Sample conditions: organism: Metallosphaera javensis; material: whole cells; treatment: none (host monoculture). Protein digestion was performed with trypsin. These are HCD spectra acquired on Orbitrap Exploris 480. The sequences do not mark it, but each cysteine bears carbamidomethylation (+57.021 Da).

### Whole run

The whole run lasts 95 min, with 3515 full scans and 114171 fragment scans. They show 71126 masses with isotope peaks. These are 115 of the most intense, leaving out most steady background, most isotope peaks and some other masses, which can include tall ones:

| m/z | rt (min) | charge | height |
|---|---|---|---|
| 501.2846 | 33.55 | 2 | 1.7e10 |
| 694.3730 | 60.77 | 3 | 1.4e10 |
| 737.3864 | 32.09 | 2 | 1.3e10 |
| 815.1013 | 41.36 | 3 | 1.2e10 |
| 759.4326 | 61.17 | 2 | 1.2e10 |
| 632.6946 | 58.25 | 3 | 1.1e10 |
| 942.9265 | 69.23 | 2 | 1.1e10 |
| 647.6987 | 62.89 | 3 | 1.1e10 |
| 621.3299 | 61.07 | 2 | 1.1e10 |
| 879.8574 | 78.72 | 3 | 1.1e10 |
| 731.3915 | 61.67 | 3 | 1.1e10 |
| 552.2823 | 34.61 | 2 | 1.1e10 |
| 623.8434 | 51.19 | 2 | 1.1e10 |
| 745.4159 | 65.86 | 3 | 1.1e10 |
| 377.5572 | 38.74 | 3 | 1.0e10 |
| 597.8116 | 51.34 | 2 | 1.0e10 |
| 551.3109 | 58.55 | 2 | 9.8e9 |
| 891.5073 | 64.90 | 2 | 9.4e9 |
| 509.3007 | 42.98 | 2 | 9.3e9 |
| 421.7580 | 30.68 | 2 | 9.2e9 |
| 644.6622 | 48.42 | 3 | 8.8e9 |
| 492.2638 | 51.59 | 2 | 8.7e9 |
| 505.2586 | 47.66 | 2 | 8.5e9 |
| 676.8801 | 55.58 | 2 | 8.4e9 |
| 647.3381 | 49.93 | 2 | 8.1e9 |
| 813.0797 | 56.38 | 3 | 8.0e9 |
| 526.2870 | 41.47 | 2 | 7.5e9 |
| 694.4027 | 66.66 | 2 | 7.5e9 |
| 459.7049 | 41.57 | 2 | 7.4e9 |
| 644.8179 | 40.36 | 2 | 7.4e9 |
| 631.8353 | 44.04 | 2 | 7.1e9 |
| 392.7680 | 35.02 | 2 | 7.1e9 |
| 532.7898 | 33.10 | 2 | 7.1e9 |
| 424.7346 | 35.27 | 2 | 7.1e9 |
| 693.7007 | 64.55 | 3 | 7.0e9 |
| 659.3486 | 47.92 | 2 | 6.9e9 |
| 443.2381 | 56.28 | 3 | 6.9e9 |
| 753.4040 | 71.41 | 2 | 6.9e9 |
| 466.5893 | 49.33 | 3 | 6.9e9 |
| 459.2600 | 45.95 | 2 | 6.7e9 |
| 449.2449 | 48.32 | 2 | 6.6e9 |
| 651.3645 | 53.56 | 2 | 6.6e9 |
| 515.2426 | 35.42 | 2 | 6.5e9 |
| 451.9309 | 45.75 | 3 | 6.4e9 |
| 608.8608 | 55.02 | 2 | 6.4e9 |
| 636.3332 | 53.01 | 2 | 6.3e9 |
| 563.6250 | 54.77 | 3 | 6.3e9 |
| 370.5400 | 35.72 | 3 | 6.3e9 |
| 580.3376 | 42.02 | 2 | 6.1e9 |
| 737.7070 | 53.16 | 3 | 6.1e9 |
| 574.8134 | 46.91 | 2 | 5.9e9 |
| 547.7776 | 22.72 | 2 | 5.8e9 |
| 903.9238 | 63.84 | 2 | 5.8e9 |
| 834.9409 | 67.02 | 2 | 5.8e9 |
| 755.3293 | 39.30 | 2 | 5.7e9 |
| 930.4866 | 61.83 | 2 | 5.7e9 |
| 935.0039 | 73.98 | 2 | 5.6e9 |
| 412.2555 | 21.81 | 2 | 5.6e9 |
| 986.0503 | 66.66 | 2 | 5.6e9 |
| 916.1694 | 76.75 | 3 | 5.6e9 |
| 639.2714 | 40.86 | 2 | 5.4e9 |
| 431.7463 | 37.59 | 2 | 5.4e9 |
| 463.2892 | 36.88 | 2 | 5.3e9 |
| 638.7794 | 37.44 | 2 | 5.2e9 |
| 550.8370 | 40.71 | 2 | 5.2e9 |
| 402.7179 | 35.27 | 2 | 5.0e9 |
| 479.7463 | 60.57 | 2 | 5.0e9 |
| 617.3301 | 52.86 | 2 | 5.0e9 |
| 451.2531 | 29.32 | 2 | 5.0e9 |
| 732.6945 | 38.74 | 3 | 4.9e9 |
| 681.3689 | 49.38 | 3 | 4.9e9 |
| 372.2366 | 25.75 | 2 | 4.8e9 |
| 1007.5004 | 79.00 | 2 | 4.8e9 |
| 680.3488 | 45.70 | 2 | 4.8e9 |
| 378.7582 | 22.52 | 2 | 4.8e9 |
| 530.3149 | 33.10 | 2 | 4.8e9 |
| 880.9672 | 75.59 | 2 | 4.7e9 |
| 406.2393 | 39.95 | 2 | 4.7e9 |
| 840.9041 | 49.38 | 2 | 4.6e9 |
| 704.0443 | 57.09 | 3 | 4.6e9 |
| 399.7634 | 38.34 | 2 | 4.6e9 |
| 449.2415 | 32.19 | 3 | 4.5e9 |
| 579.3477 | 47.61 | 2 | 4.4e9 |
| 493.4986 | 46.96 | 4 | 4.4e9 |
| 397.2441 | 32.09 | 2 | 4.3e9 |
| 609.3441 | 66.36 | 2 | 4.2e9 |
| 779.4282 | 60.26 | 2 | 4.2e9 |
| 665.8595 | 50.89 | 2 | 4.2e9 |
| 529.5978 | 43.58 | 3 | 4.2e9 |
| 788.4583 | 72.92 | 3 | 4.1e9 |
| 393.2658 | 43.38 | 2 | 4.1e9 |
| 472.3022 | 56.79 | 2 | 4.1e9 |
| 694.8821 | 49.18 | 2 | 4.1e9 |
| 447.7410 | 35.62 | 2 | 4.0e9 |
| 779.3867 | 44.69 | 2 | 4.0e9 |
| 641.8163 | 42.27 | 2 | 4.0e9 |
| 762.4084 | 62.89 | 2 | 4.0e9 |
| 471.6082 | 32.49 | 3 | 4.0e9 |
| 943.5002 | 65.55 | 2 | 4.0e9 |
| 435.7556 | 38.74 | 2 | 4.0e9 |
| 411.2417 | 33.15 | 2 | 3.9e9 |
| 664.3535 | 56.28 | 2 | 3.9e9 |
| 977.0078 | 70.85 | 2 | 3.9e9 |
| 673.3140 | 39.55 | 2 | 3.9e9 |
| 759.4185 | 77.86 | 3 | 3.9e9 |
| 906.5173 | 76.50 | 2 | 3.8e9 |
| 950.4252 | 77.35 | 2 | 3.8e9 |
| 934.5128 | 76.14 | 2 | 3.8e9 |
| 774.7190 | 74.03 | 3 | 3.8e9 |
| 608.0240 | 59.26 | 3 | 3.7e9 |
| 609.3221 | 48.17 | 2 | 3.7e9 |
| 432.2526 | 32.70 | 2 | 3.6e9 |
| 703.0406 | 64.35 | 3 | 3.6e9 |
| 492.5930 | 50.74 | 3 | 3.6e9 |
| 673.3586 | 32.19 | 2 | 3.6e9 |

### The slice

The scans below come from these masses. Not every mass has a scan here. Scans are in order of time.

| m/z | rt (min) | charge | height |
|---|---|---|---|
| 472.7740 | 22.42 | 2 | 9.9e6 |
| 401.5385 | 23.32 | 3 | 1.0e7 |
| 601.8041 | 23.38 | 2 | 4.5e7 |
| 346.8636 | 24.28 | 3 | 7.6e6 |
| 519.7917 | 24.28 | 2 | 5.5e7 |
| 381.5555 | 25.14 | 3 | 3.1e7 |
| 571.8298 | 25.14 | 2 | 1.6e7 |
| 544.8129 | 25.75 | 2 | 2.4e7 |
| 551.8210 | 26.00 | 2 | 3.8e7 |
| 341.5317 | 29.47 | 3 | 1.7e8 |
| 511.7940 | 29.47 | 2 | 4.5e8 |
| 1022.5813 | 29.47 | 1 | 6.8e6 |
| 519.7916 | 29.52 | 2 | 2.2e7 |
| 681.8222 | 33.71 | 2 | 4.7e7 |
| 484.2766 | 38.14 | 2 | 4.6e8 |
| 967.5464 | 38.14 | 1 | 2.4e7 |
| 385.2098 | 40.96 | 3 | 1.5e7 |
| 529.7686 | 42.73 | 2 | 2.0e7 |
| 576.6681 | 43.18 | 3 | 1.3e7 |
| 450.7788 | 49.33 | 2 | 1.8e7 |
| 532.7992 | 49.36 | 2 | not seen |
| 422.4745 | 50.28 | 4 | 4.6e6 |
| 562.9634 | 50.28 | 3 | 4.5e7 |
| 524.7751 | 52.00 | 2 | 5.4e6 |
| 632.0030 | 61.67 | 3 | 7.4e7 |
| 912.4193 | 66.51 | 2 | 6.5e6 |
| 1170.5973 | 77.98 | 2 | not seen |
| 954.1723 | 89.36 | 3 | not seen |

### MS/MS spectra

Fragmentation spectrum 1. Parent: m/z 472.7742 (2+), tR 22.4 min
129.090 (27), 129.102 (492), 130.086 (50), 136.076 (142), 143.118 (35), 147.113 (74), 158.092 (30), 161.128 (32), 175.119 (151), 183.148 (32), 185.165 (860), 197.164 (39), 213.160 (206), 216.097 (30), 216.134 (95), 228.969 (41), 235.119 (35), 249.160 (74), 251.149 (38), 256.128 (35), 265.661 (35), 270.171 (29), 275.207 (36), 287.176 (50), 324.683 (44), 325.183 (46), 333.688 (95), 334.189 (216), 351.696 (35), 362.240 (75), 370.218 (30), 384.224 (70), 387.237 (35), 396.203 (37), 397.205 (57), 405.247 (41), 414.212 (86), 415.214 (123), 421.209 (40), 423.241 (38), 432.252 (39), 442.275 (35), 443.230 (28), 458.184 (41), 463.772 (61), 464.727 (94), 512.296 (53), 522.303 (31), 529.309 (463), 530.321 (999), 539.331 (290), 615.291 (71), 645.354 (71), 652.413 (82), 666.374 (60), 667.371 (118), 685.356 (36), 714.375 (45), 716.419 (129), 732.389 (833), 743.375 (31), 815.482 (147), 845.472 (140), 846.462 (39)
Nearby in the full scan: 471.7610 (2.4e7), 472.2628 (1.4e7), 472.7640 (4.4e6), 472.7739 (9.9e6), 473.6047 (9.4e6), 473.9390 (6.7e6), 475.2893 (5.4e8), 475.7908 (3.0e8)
Best hit: VISDPASKK
Match confidence: high, 99%
What each peak is: 129.10 y1-H2O, 130.09 y1-NH3, 147.11 y1, 185.17 a2, 213.16 b2, 216.13 SK internal, 256.13 PAS internal, 275.21 y2, 362.24 y3, 384.22 PASK internal, 397.21 b4-H2O, 415.21 b4, 423.24 y8++, 463.77 parent-H2O++, 530.32 y5, 645.35 y6, 714.38 y7-H2O, 732.39 y7, 845.47 y8

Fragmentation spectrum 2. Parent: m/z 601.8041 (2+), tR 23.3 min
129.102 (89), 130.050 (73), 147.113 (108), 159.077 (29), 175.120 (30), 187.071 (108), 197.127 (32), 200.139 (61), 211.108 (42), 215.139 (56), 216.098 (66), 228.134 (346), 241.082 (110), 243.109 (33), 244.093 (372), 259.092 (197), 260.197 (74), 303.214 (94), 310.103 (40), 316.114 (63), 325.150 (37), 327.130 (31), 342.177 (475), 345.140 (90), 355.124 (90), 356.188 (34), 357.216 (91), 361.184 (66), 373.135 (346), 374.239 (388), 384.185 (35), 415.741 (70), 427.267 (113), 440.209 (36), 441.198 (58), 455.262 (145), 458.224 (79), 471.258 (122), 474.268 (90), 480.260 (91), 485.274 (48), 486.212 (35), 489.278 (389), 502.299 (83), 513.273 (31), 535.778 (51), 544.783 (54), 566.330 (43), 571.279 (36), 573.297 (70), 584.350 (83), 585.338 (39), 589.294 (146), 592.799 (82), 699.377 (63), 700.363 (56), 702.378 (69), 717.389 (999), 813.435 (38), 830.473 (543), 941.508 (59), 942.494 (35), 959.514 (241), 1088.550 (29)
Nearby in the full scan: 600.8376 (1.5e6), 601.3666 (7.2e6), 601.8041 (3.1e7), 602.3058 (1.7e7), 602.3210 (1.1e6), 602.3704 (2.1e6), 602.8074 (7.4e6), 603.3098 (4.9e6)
Best hit: GGEEIDLGERK
Match confidence: high, 99%
What each peak is: 129.10 y1-H2O, 147.11 y1, 159.08 GE-CO internal, 187.07 GE internal, 216.10 a3, 241.08 EE-H2O internal, 244.09 b3, 259.09 EE internal, 303.21 y2, 316.11 GEE internal, 345.14 a4, 355.12 b4-H2O, 373.14 b4, 415.74 y7++, 480.26 y8++, 489.28 y4, 535.78 y9-H2O++, 544.78 y9++, 573.30 y10++, 584.35 y5-H2O, 585.34 y5-NH3, 592.80 parent-H2O++, 699.38 y6-H2O, 700.36 y6-NH3, 717.39 y6, 830.47 y7, 941.51 y8-H2O, 942.49 y8-NH3, 959.51 y8, 1088.55 y9

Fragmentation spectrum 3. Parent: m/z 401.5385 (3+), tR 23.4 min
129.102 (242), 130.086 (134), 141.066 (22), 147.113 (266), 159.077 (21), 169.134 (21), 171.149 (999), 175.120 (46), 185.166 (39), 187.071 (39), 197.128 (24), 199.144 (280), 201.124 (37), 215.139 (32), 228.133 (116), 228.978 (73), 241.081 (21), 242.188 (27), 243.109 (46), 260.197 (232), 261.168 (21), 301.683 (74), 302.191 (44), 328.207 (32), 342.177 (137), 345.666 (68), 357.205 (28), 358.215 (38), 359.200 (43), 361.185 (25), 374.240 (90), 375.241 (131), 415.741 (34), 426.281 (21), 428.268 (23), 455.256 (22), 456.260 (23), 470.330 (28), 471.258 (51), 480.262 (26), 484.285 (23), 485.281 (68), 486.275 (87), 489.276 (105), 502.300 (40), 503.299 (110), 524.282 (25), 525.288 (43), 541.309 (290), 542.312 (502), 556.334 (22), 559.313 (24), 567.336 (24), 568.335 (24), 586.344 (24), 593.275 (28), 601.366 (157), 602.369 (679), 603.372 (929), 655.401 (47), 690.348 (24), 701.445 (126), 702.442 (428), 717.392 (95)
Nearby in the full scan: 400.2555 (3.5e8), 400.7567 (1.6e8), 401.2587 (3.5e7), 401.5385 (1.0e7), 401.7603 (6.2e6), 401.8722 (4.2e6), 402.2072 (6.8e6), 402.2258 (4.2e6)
The same neutral mass as scan 2, in a different charge state and at about the same time. Recurring here: scan 2's y1, y4, y6, y7++ and y8++.
Best hit: GGEEIDLGERK
Match confidence: high, 99%
What each peak is: 129.10 y1-H2O, 130.09 y1-NH3, 147.11 y1, 301.68 y5++, 359.20 y6++, 415.74 y7++, 471.26 y8-H2O++, 480.26 y8++, 489.28 y4, 602.37 y5, 717.39 y6

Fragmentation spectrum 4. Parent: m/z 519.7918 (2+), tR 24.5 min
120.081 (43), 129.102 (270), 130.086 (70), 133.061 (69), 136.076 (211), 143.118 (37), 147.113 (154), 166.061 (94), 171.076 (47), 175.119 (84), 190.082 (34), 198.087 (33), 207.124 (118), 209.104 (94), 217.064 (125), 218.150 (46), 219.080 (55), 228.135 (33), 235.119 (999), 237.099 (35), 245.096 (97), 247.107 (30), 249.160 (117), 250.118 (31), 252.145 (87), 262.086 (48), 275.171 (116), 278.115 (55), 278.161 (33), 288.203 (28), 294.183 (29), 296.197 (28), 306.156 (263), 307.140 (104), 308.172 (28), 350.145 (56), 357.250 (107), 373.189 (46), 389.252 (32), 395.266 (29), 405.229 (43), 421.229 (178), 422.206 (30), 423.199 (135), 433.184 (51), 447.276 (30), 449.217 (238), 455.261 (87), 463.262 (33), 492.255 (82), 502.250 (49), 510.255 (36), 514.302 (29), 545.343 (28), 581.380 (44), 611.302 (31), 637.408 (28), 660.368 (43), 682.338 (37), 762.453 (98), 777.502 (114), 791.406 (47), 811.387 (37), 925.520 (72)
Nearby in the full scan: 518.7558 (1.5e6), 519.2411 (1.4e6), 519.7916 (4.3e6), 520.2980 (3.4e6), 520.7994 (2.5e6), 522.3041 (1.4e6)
Best hit: M(ox)NPVHILAK
Match confidence: fairly high, 90%
What each peak is: 129.10 y1-H2O, 130.09 y1-NH3, 147.11 y1, 198.09 b2-CH4SO, 218.15 y2, 262.09 b2, 389.25 y7++, 581.38 y5, 777.50 y7

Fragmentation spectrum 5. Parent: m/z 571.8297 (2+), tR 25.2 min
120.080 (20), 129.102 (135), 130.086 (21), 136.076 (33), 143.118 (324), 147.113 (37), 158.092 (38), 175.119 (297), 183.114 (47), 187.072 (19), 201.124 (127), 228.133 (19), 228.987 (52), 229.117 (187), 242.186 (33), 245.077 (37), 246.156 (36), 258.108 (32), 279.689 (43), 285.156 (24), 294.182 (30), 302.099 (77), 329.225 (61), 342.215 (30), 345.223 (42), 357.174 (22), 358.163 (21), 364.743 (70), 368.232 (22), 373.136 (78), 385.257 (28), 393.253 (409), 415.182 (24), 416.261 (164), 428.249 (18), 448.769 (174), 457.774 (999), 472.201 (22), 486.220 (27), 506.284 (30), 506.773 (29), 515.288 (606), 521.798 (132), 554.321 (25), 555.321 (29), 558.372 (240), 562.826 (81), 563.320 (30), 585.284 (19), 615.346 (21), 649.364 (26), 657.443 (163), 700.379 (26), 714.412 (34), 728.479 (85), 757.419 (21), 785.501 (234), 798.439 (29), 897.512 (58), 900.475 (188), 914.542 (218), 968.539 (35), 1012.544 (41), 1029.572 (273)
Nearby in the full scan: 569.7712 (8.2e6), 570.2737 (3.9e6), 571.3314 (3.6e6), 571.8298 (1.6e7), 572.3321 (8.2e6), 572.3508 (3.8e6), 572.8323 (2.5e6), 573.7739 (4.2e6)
Best hit: IDEGAVK(me)AVAR
Match confidence: fairly high, 90%
What each peak is: 158.09 y1-NH3, 175.12 y1, 187.07 EG internal, 201.12 a2, 228.13 GAV internal, 229.12 b2, 242.19 VK(me) internal, 245.08 DE internal, 246.16 y2, 258.11 EGA internal, 279.69 y5++, 302.10 DEG internal, 329.23 y6++, 345.22 y3, 357.17 EGAV internal, 358.16 b3, 364.74 y7++, 373.14 DEGA internal, 393.25 y8++, 415.18 b4, 416.26 y4, 448.77 y9-H2O++, 457.77 y9++, 486.22 b5, 506.28 y10-H2O++, 506.77 y10-NH3++, 515.29 y10++, 558.37 y5, 562.83 parent-H2O++, 563.32 parent-NH3++, 585.28 b6, 657.44 y6, 728.48 y7, 785.50 y8, 798.44 b8, 897.51 b9, 914.54 y9, 968.54 b10, 1012.54 y10-NH3, 1029.57 y10

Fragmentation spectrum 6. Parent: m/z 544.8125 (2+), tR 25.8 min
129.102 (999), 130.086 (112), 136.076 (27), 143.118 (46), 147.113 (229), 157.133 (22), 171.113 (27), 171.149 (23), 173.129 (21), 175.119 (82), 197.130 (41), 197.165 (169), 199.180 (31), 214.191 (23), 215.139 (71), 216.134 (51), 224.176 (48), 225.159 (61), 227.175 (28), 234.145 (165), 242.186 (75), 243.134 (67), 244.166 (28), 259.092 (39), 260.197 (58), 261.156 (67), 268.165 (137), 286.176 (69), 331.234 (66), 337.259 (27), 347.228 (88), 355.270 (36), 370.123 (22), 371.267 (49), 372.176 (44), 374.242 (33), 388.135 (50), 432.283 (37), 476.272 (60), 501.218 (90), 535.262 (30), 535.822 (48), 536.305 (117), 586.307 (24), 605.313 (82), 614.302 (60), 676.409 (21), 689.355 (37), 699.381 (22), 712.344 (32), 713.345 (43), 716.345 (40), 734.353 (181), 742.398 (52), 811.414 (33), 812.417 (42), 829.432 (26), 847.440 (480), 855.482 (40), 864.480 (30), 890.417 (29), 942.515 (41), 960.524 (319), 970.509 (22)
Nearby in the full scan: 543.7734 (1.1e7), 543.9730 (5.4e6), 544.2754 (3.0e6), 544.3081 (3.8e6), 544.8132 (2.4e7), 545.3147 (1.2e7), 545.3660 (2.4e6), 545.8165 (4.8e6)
Best hit: KLIEEELSK
Match confidence: high, 99%
What each peak is: 129.10 y1-H2O, 130.09 y1-NH3, 147.11 y1, 199.18 LI-CO internal, 214.19 a2, 215.14 IE-CO internal, 216.13 y2-H2O, 224.18 b2-H2O, 225.16 b2-NH3, 227.18 LI internal, 234.15 y2, 242.19 b2, 243.13 IE internal, 259.09 EE internal, 337.26 b3-H2O, 347.23 y3, 355.27 b3, 370.12 EEE-H2O internal, 372.18 IEE internal, 388.14 EEE internal, 476.27 y4, 501.22 IEEE internal, 536.31 parent-NH3++, 605.31 y5, 716.35 y6-H2O, 734.35 y6, 742.40 b6, 829.43 y7-H2O, 847.44 y7, 855.48 b7, 942.52 b8, 960.52 y8

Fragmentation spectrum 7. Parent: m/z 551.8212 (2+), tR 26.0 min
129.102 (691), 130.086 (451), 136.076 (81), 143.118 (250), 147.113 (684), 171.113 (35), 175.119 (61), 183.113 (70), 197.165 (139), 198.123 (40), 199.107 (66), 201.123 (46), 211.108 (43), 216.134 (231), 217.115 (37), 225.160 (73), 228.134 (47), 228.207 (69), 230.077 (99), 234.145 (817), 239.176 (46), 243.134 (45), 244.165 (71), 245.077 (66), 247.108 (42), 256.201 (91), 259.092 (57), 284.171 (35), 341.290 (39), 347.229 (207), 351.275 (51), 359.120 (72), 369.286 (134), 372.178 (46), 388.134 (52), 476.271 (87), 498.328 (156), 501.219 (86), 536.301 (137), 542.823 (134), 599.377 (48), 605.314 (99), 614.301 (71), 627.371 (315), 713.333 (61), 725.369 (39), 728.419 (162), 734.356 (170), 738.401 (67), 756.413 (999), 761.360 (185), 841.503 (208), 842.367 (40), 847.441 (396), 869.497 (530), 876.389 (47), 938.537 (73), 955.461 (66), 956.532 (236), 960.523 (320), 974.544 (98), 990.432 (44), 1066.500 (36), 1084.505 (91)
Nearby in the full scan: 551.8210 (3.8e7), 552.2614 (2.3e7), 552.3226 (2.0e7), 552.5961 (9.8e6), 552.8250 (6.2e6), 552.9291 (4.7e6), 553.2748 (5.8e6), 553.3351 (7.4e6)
Against scan 6, this peptide measures about 14.02 Da heavier. Shared peaks include that scan's y1, y2, y3, y4, y5, y6, y7 and y8. Shifted by that mass: that scan's b2 to 256.20, b3 to 369.29, b6 to 756.41, b7 to 869.50, b8 to 956.53.
Best hit: K(me)LIEEELSK
Match confidence: fairly high, 90%
What each peak is: 129.10 y1-H2O, 130.09 y1-NH3, 147.11 y1, 183.11 LS-H2O internal, 201.12 LS internal, 216.13 y2-H2O, 217.12 y2-NH3, 228.21 a2, 234.15 y2, 239.18 b2-NH3, 243.13 IE internal, 256.20 b2, 259.09 EE internal, 341.29 a3, 347.23 y3, 351.28 b3-H2O, 369.29 b3, 372.18 IEE internal, 388.13 EEE internal, 476.27 y4, 498.33 b4, 501.22 IEEE internal, 599.38 a5, 605.31 y5, 627.37 b5, 728.42 a6, 734.36 y6, 738.40 b6-H2O, 756.41 b6, 841.50 a7, 847.44 y7, 869.50 b7, 956.53 b8, 960.52 y8

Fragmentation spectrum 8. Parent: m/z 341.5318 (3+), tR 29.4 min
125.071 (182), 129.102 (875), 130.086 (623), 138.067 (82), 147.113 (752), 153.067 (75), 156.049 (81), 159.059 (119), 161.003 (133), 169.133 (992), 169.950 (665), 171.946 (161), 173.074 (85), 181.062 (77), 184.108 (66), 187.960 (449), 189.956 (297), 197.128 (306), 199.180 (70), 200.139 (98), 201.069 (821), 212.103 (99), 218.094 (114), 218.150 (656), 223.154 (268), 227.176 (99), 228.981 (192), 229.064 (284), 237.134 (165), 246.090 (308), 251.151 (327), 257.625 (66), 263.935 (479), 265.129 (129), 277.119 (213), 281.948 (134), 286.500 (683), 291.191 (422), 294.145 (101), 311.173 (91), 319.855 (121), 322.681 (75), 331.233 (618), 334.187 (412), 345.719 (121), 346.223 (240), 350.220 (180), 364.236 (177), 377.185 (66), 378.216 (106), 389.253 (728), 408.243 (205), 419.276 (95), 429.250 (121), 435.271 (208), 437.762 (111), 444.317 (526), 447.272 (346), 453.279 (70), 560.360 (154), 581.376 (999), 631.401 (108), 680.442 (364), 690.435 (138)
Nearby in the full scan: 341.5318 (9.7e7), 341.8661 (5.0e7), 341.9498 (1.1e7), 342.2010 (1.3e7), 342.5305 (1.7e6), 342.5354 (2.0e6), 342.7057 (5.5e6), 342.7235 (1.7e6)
Against scan 4, this peptide measures about 16.00 Da lighter. Recurring here: scan 4's y1, y2, y5 and y7++. Shifted by that mass: that scan's b2 to 246.09.
Best hit: MNPVHILAK
Match confidence: high, 99%
What each peak is: 129.10 y1-H2O, 130.09 y1-NH3, 147.11 y1, 200.14 y2-H2O, 218.09 a2, 218.15 y2, 229.06 b2-NH3, 246.09 b2, 291.19 y5++, 311.17 NPV internal, 331.23 y3, 334.19 PVH internal, 350.22 VHI internal, 364.24 HIL internal, 389.25 y7++, 435.27 HILA internal, 437.76 y8-NH3++, 444.32 y4, 447.27 PVHI internal, 581.38 y5, 680.44 y6

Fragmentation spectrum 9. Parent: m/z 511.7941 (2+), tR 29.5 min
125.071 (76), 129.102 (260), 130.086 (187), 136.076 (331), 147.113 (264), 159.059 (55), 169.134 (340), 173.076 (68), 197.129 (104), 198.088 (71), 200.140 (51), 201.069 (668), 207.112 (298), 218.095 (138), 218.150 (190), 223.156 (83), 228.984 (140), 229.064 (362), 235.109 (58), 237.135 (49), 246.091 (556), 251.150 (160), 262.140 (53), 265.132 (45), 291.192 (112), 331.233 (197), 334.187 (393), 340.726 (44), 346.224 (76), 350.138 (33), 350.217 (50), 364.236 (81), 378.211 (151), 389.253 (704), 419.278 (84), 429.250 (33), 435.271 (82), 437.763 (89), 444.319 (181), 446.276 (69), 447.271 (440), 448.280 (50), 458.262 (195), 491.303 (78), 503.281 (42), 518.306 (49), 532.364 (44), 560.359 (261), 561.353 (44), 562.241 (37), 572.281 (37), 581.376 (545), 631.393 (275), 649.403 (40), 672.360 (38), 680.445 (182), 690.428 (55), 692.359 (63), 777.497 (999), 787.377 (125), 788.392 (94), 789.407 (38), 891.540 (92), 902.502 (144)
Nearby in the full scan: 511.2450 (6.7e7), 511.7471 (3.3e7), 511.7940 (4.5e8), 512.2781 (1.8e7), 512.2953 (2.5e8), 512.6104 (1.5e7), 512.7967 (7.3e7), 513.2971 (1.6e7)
The same neutral mass as scan 8, in a different charge state and at about the same time. Shared peaks include scan 8's y1, y2, y3, y4, y5, y5++, y6 and y7++.
Best hit: MNPVHILAK
Match confidence: high, 99%
What each peak is: 129.10 y1-H2O, 130.09 y1-NH3, 147.11 y1, 169.13 PV-CO internal, 197.13 PV internal, 200.14 y2-H2O, 218.10 a2, 218.15 y2, 223.16 HI-CO internal, 229.06 b2-NH3, 237.14 VH internal, 246.09 b2, 251.15 HI internal, 291.19 y5++, 331.23 y3, 334.19 PVH internal, 340.73 y6++, 350.22 VHI internal, 364.24 HIL internal, 389.25 y7++, 435.27 HILA internal, 437.76 y8-NH3++, 444.32 y4, 446.28 y8++, 447.27 PVHI internal, 503.28 parent-NH3++, 560.36 PVHIL internal, 562.24 b5-NH3, 581.38 y5, 631.39 PVHILA internal, 680.45 y6, 692.36 b6, 777.50 y7, 891.54 y8

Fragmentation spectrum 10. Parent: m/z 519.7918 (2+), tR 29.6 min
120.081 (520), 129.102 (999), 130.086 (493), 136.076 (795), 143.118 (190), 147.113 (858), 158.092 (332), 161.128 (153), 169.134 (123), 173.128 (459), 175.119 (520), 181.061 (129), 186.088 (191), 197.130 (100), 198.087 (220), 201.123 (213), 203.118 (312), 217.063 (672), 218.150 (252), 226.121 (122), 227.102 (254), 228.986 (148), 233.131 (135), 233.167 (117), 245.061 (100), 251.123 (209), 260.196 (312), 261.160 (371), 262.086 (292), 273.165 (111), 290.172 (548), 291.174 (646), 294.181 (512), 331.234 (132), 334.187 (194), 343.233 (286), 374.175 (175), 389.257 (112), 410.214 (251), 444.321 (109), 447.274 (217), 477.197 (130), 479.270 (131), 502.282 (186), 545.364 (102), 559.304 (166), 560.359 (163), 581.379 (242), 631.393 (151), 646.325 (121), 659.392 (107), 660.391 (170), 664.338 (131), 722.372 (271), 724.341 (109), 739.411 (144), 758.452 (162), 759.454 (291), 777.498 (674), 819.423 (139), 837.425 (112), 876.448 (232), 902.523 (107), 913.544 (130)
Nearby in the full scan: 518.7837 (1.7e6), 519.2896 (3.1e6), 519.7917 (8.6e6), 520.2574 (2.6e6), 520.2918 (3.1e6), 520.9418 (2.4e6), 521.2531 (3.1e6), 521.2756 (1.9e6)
The same precursor as scan 4, but 5 min later. Shared peaks include that scan's b2, y1, y2, y5, y7 and y7++.
Best hit: M(ox)NPVHILAK
Match confidence: high, 99%
What each peak is: 129.10 y1-H2O, 130.09 y1-NH3, 147.11 y1, 198.09 b2-CH4SO, 201.12 y2-NH3, 218.15 y2, 245.06 b2-NH3, 262.09 b2, 331.23 y3, 334.19 PVH internal, 389.26 y7++, 444.32 y4, 447.27 PVHI internal, 560.36 PVHIL internal, 581.38 y5, 631.39 PVHILA internal, 777.50 y7

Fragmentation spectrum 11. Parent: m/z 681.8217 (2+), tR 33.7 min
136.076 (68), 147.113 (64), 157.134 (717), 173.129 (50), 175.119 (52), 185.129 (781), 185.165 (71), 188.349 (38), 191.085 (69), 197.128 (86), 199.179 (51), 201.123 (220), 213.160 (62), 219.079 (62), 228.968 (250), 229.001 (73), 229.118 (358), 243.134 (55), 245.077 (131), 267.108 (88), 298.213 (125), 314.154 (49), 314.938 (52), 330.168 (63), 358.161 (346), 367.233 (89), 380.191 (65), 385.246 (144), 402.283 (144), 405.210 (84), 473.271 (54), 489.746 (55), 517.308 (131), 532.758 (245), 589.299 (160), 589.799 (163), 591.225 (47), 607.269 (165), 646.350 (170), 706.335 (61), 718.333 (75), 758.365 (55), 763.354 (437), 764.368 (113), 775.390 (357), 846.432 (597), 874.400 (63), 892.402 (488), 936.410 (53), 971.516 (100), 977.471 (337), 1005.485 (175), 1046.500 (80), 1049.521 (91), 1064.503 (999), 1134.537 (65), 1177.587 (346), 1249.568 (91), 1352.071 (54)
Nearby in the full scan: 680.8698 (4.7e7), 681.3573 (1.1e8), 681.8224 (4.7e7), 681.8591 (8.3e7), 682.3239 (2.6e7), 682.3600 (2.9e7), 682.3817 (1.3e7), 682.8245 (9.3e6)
Best hit: IDEIEGVSDTER
Match confidence: high, 99%
What each peak is: 175.12 y1, 201.12 a2, 229.12 b2, 330.17 a3, 358.16 b3, 405.21 y3, 607.27 y5, 706.34 y6, 763.35 y7, 874.40 y8-H2O, 892.40 y8, 1005.49 y9, 1134.54 y10, 1249.57 y11
Likely also present: ALLSMAEEDRVK (2+), giving 147.11 y1, 185.13 b2, 298.21 b3, 385.25 b4, 402.28 y3, 517.31 y4, 646.35 y5, 775.39 y6, 846.43 y7, 977.47 y8, 1064.50 y9, 1177.59 y10

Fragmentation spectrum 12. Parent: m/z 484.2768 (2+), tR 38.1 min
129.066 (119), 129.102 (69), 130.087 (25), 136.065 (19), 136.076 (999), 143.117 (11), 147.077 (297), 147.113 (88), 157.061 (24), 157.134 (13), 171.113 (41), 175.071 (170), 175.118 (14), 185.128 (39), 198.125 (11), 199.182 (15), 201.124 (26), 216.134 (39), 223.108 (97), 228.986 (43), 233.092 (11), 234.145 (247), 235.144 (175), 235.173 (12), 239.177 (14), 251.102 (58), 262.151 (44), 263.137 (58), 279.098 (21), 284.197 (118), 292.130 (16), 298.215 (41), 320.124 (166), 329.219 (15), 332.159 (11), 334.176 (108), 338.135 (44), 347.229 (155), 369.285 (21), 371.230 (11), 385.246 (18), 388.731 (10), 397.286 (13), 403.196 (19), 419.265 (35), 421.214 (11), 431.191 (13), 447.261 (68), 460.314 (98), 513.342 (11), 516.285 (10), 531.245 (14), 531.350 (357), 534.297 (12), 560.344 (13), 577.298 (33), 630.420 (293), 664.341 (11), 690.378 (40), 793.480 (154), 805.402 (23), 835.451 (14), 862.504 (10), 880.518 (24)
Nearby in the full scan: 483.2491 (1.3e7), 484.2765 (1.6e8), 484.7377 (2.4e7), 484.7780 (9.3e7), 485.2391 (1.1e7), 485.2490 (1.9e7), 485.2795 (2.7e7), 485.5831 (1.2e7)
Best hit: SSYVALISK
Match confidence: high, 99%
What each peak is: 129.10 y1-H2O, 130.09 y1-NH3, 136.08 immonium Y, 143.12 VA-CO internal, 147.08 a2, 147.11 y1, 157.06 b2-H2O, 157.13 AL-CO internal, 171.11 VA internal, 175.07 b2, 185.13 AL internal, 201.12 IS internal, 216.13 y2-H2O, 223.11 SY-CO internal, 233.09 SY-H2O internal, 234.15 y2, 235.14 YV-CO internal, 251.10 SY internal, 263.14 YV internal, 284.20 VAL internal, 298.22 ALI internal, 320.12 b3-H2O, 329.22 y3-H2O, 334.18 YVA internal, 338.14 b3, 347.23 y3, 385.25 ALIS internal, 388.73 y7-NH3++, 447.26 YVAL internal, 460.31 y4, 513.34 y5-H2O, 531.35 y5, 630.42 y6, 793.48 y7, 862.50 y8-H2O, 880.52 y8

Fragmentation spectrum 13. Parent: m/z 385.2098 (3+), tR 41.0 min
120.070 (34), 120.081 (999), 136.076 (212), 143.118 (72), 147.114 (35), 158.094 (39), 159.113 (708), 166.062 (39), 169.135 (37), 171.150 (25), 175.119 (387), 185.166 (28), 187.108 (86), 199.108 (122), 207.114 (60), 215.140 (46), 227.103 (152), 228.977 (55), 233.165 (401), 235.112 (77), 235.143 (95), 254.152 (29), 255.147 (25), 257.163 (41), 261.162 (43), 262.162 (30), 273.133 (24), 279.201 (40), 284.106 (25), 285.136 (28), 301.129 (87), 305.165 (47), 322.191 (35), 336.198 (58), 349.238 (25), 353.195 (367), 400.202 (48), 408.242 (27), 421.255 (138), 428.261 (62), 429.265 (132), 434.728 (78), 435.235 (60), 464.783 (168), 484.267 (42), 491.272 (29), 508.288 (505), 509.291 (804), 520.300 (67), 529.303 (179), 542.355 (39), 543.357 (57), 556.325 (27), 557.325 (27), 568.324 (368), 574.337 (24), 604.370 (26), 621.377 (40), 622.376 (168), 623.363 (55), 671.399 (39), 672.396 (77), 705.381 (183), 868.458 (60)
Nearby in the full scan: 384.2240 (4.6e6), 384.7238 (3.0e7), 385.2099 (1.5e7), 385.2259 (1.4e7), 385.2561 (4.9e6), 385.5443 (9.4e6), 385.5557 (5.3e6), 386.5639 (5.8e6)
Best hit: SVVYHFVFR
Match confidence: high, 99%
What each peak is: 120.08 immonium F, 136.08 immonium Y, 158.09 y1-NH3, 159.11 a2, 175.12 y1, 187.11 b2, 273.13 YH-CO internal, 285.14 HF internal, 301.13 YH internal, 305.17 y2-NH3, 322.19 y2, 353.20 y5++, 400.20 VYH internal, 421.26 y3, 434.73 y6++, 484.27 y7++, 568.32 y4, 705.38 y5, 868.46 y6

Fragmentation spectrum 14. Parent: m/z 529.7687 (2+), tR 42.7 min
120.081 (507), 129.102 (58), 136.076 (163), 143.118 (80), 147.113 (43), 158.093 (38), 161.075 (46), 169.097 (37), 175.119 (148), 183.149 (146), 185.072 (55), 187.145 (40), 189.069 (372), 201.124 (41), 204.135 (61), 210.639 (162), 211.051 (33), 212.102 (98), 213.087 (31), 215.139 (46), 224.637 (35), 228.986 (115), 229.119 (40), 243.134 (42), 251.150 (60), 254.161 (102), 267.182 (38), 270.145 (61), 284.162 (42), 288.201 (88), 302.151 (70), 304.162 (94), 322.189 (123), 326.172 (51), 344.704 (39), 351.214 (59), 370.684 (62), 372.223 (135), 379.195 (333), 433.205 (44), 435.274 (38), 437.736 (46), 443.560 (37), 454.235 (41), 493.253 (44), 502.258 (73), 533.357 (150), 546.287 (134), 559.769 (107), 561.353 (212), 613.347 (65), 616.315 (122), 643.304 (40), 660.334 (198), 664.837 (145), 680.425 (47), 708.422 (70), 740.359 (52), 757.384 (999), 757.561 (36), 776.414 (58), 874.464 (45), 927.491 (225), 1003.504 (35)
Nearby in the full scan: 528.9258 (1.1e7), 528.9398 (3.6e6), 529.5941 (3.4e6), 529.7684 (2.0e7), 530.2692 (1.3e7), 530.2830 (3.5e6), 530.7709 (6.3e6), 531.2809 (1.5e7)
Best hit: MGLPNLEER
Match confidence: high, 99%
What each peak is: 158.09 y1-NH3, 161.08 a2, 175.12 y1, 189.07 b2, 212.10 PN internal, 215.14 LE-CO internal, 243.13 LE internal, 302.15 b3, 304.16 y2, 370.68 y6-NH3++, 379.20 y6++, 433.21 y3, 546.29 y4, 643.30 y5-NH3, 660.33 y5, 740.36 y6-NH3, 757.38 y6, 927.49 y8

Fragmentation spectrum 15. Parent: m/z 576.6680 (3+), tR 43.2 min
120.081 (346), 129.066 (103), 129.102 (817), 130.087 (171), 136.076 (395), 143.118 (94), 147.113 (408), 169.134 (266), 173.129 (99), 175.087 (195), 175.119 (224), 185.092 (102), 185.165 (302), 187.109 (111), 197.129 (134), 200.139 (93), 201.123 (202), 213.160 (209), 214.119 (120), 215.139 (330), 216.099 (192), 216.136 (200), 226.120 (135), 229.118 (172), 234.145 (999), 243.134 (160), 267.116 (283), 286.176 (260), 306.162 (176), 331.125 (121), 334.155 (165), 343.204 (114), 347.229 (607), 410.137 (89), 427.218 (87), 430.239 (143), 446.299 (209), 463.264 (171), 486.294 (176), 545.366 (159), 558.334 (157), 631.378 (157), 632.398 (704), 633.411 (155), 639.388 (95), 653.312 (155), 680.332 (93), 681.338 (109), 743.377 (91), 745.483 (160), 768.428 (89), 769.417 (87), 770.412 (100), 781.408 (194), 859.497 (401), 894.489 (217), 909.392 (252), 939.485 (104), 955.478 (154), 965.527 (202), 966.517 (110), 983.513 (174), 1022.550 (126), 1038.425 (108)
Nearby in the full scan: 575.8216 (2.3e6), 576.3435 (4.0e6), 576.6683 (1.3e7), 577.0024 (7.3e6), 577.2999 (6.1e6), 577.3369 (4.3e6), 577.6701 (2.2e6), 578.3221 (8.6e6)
Best hit: VNKPSIETNISVVISK
Match confidence: high, 99%
What each peak is: 129.10 y1-H2O, 130.09 y1-NH3, 147.11 y1, 214.12 b2, 215.14 y4-NH3++, 216.14 y2-H2O, 234.15 y2, 286.18 SVV internal, 347.23 y3, 427.22 PSIE internal, 446.30 y4, 545.37 y5, 632.40 y6, 639.39 b6, 745.48 y7, 768.43 b7, 983.51 b9

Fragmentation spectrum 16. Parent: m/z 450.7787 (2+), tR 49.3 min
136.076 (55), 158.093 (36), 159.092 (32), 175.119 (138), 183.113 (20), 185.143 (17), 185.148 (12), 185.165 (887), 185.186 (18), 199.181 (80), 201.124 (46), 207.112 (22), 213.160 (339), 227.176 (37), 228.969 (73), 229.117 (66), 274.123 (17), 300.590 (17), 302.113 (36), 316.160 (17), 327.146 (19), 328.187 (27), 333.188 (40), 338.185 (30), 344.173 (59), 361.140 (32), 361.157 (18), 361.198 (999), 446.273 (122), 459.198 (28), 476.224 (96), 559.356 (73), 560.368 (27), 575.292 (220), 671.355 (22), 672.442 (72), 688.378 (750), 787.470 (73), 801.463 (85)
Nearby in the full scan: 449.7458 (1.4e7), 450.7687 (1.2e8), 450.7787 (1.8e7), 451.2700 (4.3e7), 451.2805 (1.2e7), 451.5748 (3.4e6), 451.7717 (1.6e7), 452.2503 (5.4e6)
Best hit: LDLILASR
Match confidence: fairly high, 90%
What each peak is: 158.09 y1-NH3, 175.12 y1, 201.12 a2, 229.12 b2, 316.16 y3-NH3, 333.19 y3, 446.27 y4, 559.36 y5, 672.44 y6, 787.47 y7

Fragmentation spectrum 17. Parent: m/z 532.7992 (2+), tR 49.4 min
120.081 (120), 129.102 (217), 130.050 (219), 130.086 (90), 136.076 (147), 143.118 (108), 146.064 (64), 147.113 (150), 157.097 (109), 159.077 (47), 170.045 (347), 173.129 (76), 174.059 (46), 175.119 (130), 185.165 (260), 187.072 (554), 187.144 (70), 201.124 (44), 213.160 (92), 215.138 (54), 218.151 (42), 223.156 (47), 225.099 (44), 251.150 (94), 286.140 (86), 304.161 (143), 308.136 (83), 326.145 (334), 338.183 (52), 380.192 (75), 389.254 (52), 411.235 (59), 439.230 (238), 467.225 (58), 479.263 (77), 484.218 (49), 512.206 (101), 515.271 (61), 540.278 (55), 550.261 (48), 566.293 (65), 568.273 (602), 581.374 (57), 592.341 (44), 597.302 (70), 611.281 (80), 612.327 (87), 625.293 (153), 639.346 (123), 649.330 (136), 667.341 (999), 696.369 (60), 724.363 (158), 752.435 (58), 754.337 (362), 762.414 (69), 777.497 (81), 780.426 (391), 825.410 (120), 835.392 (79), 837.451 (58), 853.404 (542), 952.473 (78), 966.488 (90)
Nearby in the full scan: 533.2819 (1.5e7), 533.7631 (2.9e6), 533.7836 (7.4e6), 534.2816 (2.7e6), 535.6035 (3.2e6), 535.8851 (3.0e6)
Compared with scan 9, this peptide measures about 42.01 Da heavier. Recurring here: scan 9's y1, y2, y5, y7 and y7++.
Best hit: (ac)-MNPVHILAK
Match confidence: fairly high, 90%
What each peak is: 129.10 y1-H2O, 130.09 y1-NH3, 146.06 a1, 147.11 y1, 174.06 b1, 201.12 y2-NH3, 218.15 y2, 389.25 y7++, 484.22 b4, 581.37 y5, 777.50 y7

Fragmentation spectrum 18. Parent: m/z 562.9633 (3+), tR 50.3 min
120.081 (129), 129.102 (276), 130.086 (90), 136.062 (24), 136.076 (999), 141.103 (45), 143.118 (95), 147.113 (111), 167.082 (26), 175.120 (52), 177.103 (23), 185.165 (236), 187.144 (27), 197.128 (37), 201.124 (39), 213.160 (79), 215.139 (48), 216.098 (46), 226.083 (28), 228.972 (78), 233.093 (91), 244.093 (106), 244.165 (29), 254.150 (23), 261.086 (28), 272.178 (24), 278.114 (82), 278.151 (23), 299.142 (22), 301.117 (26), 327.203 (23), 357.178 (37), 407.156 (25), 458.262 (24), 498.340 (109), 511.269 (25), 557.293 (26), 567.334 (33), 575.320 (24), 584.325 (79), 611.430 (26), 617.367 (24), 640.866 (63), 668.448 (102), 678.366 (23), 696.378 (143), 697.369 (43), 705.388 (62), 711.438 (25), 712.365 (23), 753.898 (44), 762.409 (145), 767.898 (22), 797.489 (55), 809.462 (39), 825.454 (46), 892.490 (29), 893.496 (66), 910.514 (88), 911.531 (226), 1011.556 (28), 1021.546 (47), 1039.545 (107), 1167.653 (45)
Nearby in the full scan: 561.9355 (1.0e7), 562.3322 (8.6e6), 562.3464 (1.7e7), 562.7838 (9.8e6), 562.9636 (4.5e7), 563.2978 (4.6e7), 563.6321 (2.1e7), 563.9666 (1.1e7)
Best hit: YNEIKETIEK(me)FMK
Match confidence: fairly high, 85%
Alternative assignments: another sequence or form (very low, 15%)
What each peak is: 120.08 immonium F, 129.10 y1-H2O, 130.09 y1-NH3, 136.08 immonium Y, 147.11 y1, 187.14 TI-CO internal, 197.13 TI-H2O internal, 215.14 TI internal, 216.10 NE-CO internal, 226.08 NE-H2O internal, 244.09 NE internal, 261.09 b2-NH3, 278.11 b2, 278.15 y2, 357.18 NEI internal, 407.16 b3, 511.27 y8-H2O++, 557.29 parent-NH3+++, 567.33 y4, 575.32 y9-H2O++, 584.33 y9++, 640.87 y10++, 678.37 y5-H2O, 696.38 y5, 705.39 y11++, 753.90 y12-NH3++, 762.41 y12++, 809.46 y6, 892.49 y7-H2O, 893.50 y7-NH3, 910.51 y7, 1021.55 y8-H2O, 1039.55 y8, 1167.65 y9

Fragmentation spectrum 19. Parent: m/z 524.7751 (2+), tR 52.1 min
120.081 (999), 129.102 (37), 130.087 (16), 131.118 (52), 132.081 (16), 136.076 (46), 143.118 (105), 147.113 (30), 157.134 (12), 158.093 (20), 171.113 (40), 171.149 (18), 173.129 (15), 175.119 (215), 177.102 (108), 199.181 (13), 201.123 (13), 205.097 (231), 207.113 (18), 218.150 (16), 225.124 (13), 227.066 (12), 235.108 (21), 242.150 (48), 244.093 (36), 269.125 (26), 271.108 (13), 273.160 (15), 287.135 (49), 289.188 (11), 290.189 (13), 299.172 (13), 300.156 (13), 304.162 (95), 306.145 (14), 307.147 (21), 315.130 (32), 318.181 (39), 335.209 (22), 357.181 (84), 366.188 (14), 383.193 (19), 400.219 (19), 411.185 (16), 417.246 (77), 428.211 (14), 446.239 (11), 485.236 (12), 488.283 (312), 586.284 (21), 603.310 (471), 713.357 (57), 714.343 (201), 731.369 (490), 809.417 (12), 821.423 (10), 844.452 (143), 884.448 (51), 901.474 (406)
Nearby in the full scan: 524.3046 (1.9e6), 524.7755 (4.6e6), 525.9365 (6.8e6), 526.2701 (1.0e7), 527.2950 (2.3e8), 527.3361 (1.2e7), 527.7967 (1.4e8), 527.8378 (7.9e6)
Best hit: FGLQDAIER
Match confidence: high, 99%
What each peak is: 120.08 immonium F, 143.12 GL-CO internal, 158.09 y1-NH3, 171.11 GL internal, 175.12 y1, 177.10 a2, 205.10 b2, 242.15 LQ internal, 244.09 QD internal, 287.14 y2-NH3, 290.19 a3, 299.17 GLQ internal, 300.16 DAI internal, 304.16 y2, 315.13 QDA internal, 318.18 b3, 357.18 y6-H2O++, 366.19 y6++, 400.22 y3-NH3, 417.25 y3, 428.21 LQDA internal, 446.24 b4, 488.28 y4, 586.28 y5-NH3, 603.31 y5, 713.36 y6-H2O, 714.34 y6-NH3, 731.37 y6, 844.45 y7, 884.45 y8-NH3, 901.47 y8

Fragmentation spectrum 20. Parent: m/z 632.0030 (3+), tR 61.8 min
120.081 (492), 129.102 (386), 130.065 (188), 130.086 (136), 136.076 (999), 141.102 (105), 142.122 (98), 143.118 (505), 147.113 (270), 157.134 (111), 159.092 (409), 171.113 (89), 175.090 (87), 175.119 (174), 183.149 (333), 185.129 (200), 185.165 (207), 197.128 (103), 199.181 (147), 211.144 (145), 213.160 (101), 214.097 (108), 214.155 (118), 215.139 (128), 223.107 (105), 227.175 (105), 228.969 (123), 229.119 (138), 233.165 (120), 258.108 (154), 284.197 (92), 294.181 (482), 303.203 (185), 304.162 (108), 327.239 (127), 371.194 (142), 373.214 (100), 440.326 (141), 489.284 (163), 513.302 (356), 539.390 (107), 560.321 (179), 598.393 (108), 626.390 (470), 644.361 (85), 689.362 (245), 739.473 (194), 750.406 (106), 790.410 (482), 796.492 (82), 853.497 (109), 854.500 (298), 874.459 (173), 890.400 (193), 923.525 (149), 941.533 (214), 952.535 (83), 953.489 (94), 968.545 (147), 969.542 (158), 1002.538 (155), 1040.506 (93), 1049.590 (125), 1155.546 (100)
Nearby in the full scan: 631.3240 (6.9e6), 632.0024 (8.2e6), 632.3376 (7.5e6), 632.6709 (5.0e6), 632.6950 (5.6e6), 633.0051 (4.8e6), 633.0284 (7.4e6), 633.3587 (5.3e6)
Best hit: K(me)LQEILDSYTEAWGVK
Match confidence: fairly high, 85%
Alternative assignments: another sequence or form (very low, 15%)
What each peak is: 129.10 y1-H2O, 130.09 y1-NH3, 136.08 immonium Y, 147.11 y1, 159.09 immonium W, 199.18 IL-CO internal, 227.18 IL internal, 229.12 LD internal, 258.11 QE internal, 303.20 y3, 371.19 LQE internal, 489.28 y4, 513.30 b4, 560.32 y5, 598.39 a5, 626.39 b5, 689.36 y6, 739.47 b6, 790.41 y7, 854.50 b7, 874.46 b15++, 923.53 b8-H2O, 941.53 b8, 1040.51 y9, 1155.55 y10

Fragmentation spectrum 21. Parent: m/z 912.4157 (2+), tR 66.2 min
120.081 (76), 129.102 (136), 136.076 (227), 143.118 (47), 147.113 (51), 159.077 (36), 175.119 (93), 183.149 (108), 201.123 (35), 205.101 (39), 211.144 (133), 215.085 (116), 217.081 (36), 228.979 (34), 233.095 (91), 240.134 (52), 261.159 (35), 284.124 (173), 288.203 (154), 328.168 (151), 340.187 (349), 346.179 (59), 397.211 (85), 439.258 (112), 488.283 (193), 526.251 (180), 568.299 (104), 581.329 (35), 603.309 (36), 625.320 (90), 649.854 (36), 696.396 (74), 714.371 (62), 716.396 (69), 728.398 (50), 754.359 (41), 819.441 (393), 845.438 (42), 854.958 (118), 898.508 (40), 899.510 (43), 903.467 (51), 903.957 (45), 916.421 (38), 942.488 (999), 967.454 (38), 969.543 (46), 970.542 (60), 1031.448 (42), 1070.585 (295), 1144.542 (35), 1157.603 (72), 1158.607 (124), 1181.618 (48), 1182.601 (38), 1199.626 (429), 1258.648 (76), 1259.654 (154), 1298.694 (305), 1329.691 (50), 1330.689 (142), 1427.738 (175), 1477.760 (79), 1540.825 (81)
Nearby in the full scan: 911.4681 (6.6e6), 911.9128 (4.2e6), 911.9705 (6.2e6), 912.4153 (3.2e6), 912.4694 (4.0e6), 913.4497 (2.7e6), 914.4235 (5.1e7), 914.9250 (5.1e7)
Best hit: LGYSEELDGFFSEMAK at M+1
Match confidence: medium, 70%
Alternative assignments: another sequence or form (very low, 30%)
What each peak is: 120.08 immonium F, 129.10 y1-H2O, 136.08 immonium Y, 143.12 a2, 147.11 y1, 201.12 y2-NH3, 916.42 y8, 1031.45 y9, 1144.54 y10

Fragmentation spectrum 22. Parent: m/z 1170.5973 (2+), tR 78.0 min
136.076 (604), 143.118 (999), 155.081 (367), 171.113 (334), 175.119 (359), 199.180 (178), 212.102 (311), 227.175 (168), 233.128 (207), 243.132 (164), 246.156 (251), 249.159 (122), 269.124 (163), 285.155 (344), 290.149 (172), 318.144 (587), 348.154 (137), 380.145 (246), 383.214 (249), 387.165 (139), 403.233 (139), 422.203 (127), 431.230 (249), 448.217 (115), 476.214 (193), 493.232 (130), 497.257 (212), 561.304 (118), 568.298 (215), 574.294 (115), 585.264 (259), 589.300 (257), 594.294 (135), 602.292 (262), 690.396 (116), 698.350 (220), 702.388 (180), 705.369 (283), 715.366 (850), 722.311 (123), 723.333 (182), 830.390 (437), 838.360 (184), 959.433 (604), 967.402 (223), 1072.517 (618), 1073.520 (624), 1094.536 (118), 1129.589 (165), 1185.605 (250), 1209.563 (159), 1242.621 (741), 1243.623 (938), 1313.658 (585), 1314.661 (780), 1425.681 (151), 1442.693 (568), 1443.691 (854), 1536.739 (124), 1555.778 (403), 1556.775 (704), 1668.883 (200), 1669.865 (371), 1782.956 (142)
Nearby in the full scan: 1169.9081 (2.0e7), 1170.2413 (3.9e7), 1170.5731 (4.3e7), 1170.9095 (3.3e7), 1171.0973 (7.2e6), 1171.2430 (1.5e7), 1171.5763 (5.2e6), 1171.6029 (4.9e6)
Best hit: TYDLVVLDLVDNFQPNYVGR
Match confidence: fairly high, 90%
What each peak is: 136.08 immonium Y, 175.12 y1, 380.15 b3, 493.23 b4, 705.37 y6, 1094.54 y9, 1209.56 y10, 1536.74 y13

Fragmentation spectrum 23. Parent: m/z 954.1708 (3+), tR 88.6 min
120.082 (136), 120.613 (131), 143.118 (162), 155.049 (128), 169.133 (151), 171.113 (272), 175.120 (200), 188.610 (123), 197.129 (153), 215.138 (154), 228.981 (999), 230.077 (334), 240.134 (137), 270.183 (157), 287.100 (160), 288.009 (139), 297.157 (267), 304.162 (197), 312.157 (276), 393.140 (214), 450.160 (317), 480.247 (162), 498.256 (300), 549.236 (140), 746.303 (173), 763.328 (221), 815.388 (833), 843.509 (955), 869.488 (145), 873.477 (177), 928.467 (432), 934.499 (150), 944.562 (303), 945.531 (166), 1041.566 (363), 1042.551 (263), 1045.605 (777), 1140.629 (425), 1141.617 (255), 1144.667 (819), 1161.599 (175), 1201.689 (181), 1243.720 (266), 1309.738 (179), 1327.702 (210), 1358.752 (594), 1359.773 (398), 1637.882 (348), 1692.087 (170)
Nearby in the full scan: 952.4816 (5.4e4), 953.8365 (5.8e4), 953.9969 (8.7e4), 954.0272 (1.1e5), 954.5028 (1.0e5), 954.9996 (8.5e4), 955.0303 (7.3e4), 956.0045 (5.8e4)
Best hit: no confident match

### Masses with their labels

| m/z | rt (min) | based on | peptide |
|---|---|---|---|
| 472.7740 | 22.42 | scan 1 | VISDPASKK |
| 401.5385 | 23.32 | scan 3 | GGEEIDLGERK |
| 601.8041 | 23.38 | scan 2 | GGEEIDLGERK |
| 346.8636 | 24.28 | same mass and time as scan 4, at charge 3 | M(ox)NPVHILAK |
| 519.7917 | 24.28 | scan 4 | M(ox)NPVHILAK |
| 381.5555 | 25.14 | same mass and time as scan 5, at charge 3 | IDEGAVK(me)AVAR |
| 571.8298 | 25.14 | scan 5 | IDEGAVK(me)AVAR |
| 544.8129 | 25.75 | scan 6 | KLIEEELSK |
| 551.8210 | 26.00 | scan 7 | K(me)LIEEELSK |
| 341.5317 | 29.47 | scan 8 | MNPVHILAK |
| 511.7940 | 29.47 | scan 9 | MNPVHILAK |
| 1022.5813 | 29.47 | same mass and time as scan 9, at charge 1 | MNPVHILAK |
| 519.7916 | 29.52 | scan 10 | M(ox)NPVHILAK |
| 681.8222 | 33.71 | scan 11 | IDEIEGVSDTER |
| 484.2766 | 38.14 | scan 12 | SSYVALISK |
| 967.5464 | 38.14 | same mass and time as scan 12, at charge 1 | SSYVALISK |
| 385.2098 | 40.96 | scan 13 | SVVYHFVFR |
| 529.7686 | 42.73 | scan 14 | MGLPNLEER |
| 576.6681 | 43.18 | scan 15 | VNKPSIETNISVVISK |
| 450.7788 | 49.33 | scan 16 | LDLILASR |
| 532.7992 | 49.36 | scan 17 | (ac)-MNPVHILAK |
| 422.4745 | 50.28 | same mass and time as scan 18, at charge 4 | YNEIKETIEK(me)FMK |
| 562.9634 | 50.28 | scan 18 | YNEIKETIEK(me)FMK |
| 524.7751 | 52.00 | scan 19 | FGLQDAIER |
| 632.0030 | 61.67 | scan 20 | K(me)LQEILDSYTEAWGVK |
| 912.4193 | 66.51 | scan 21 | LGYSEELDGFFSEMAK at M+1 (uncertain) |
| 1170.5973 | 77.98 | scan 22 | TYDLVVLDLVDNFQPNYVGR |
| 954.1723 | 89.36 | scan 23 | not assigned |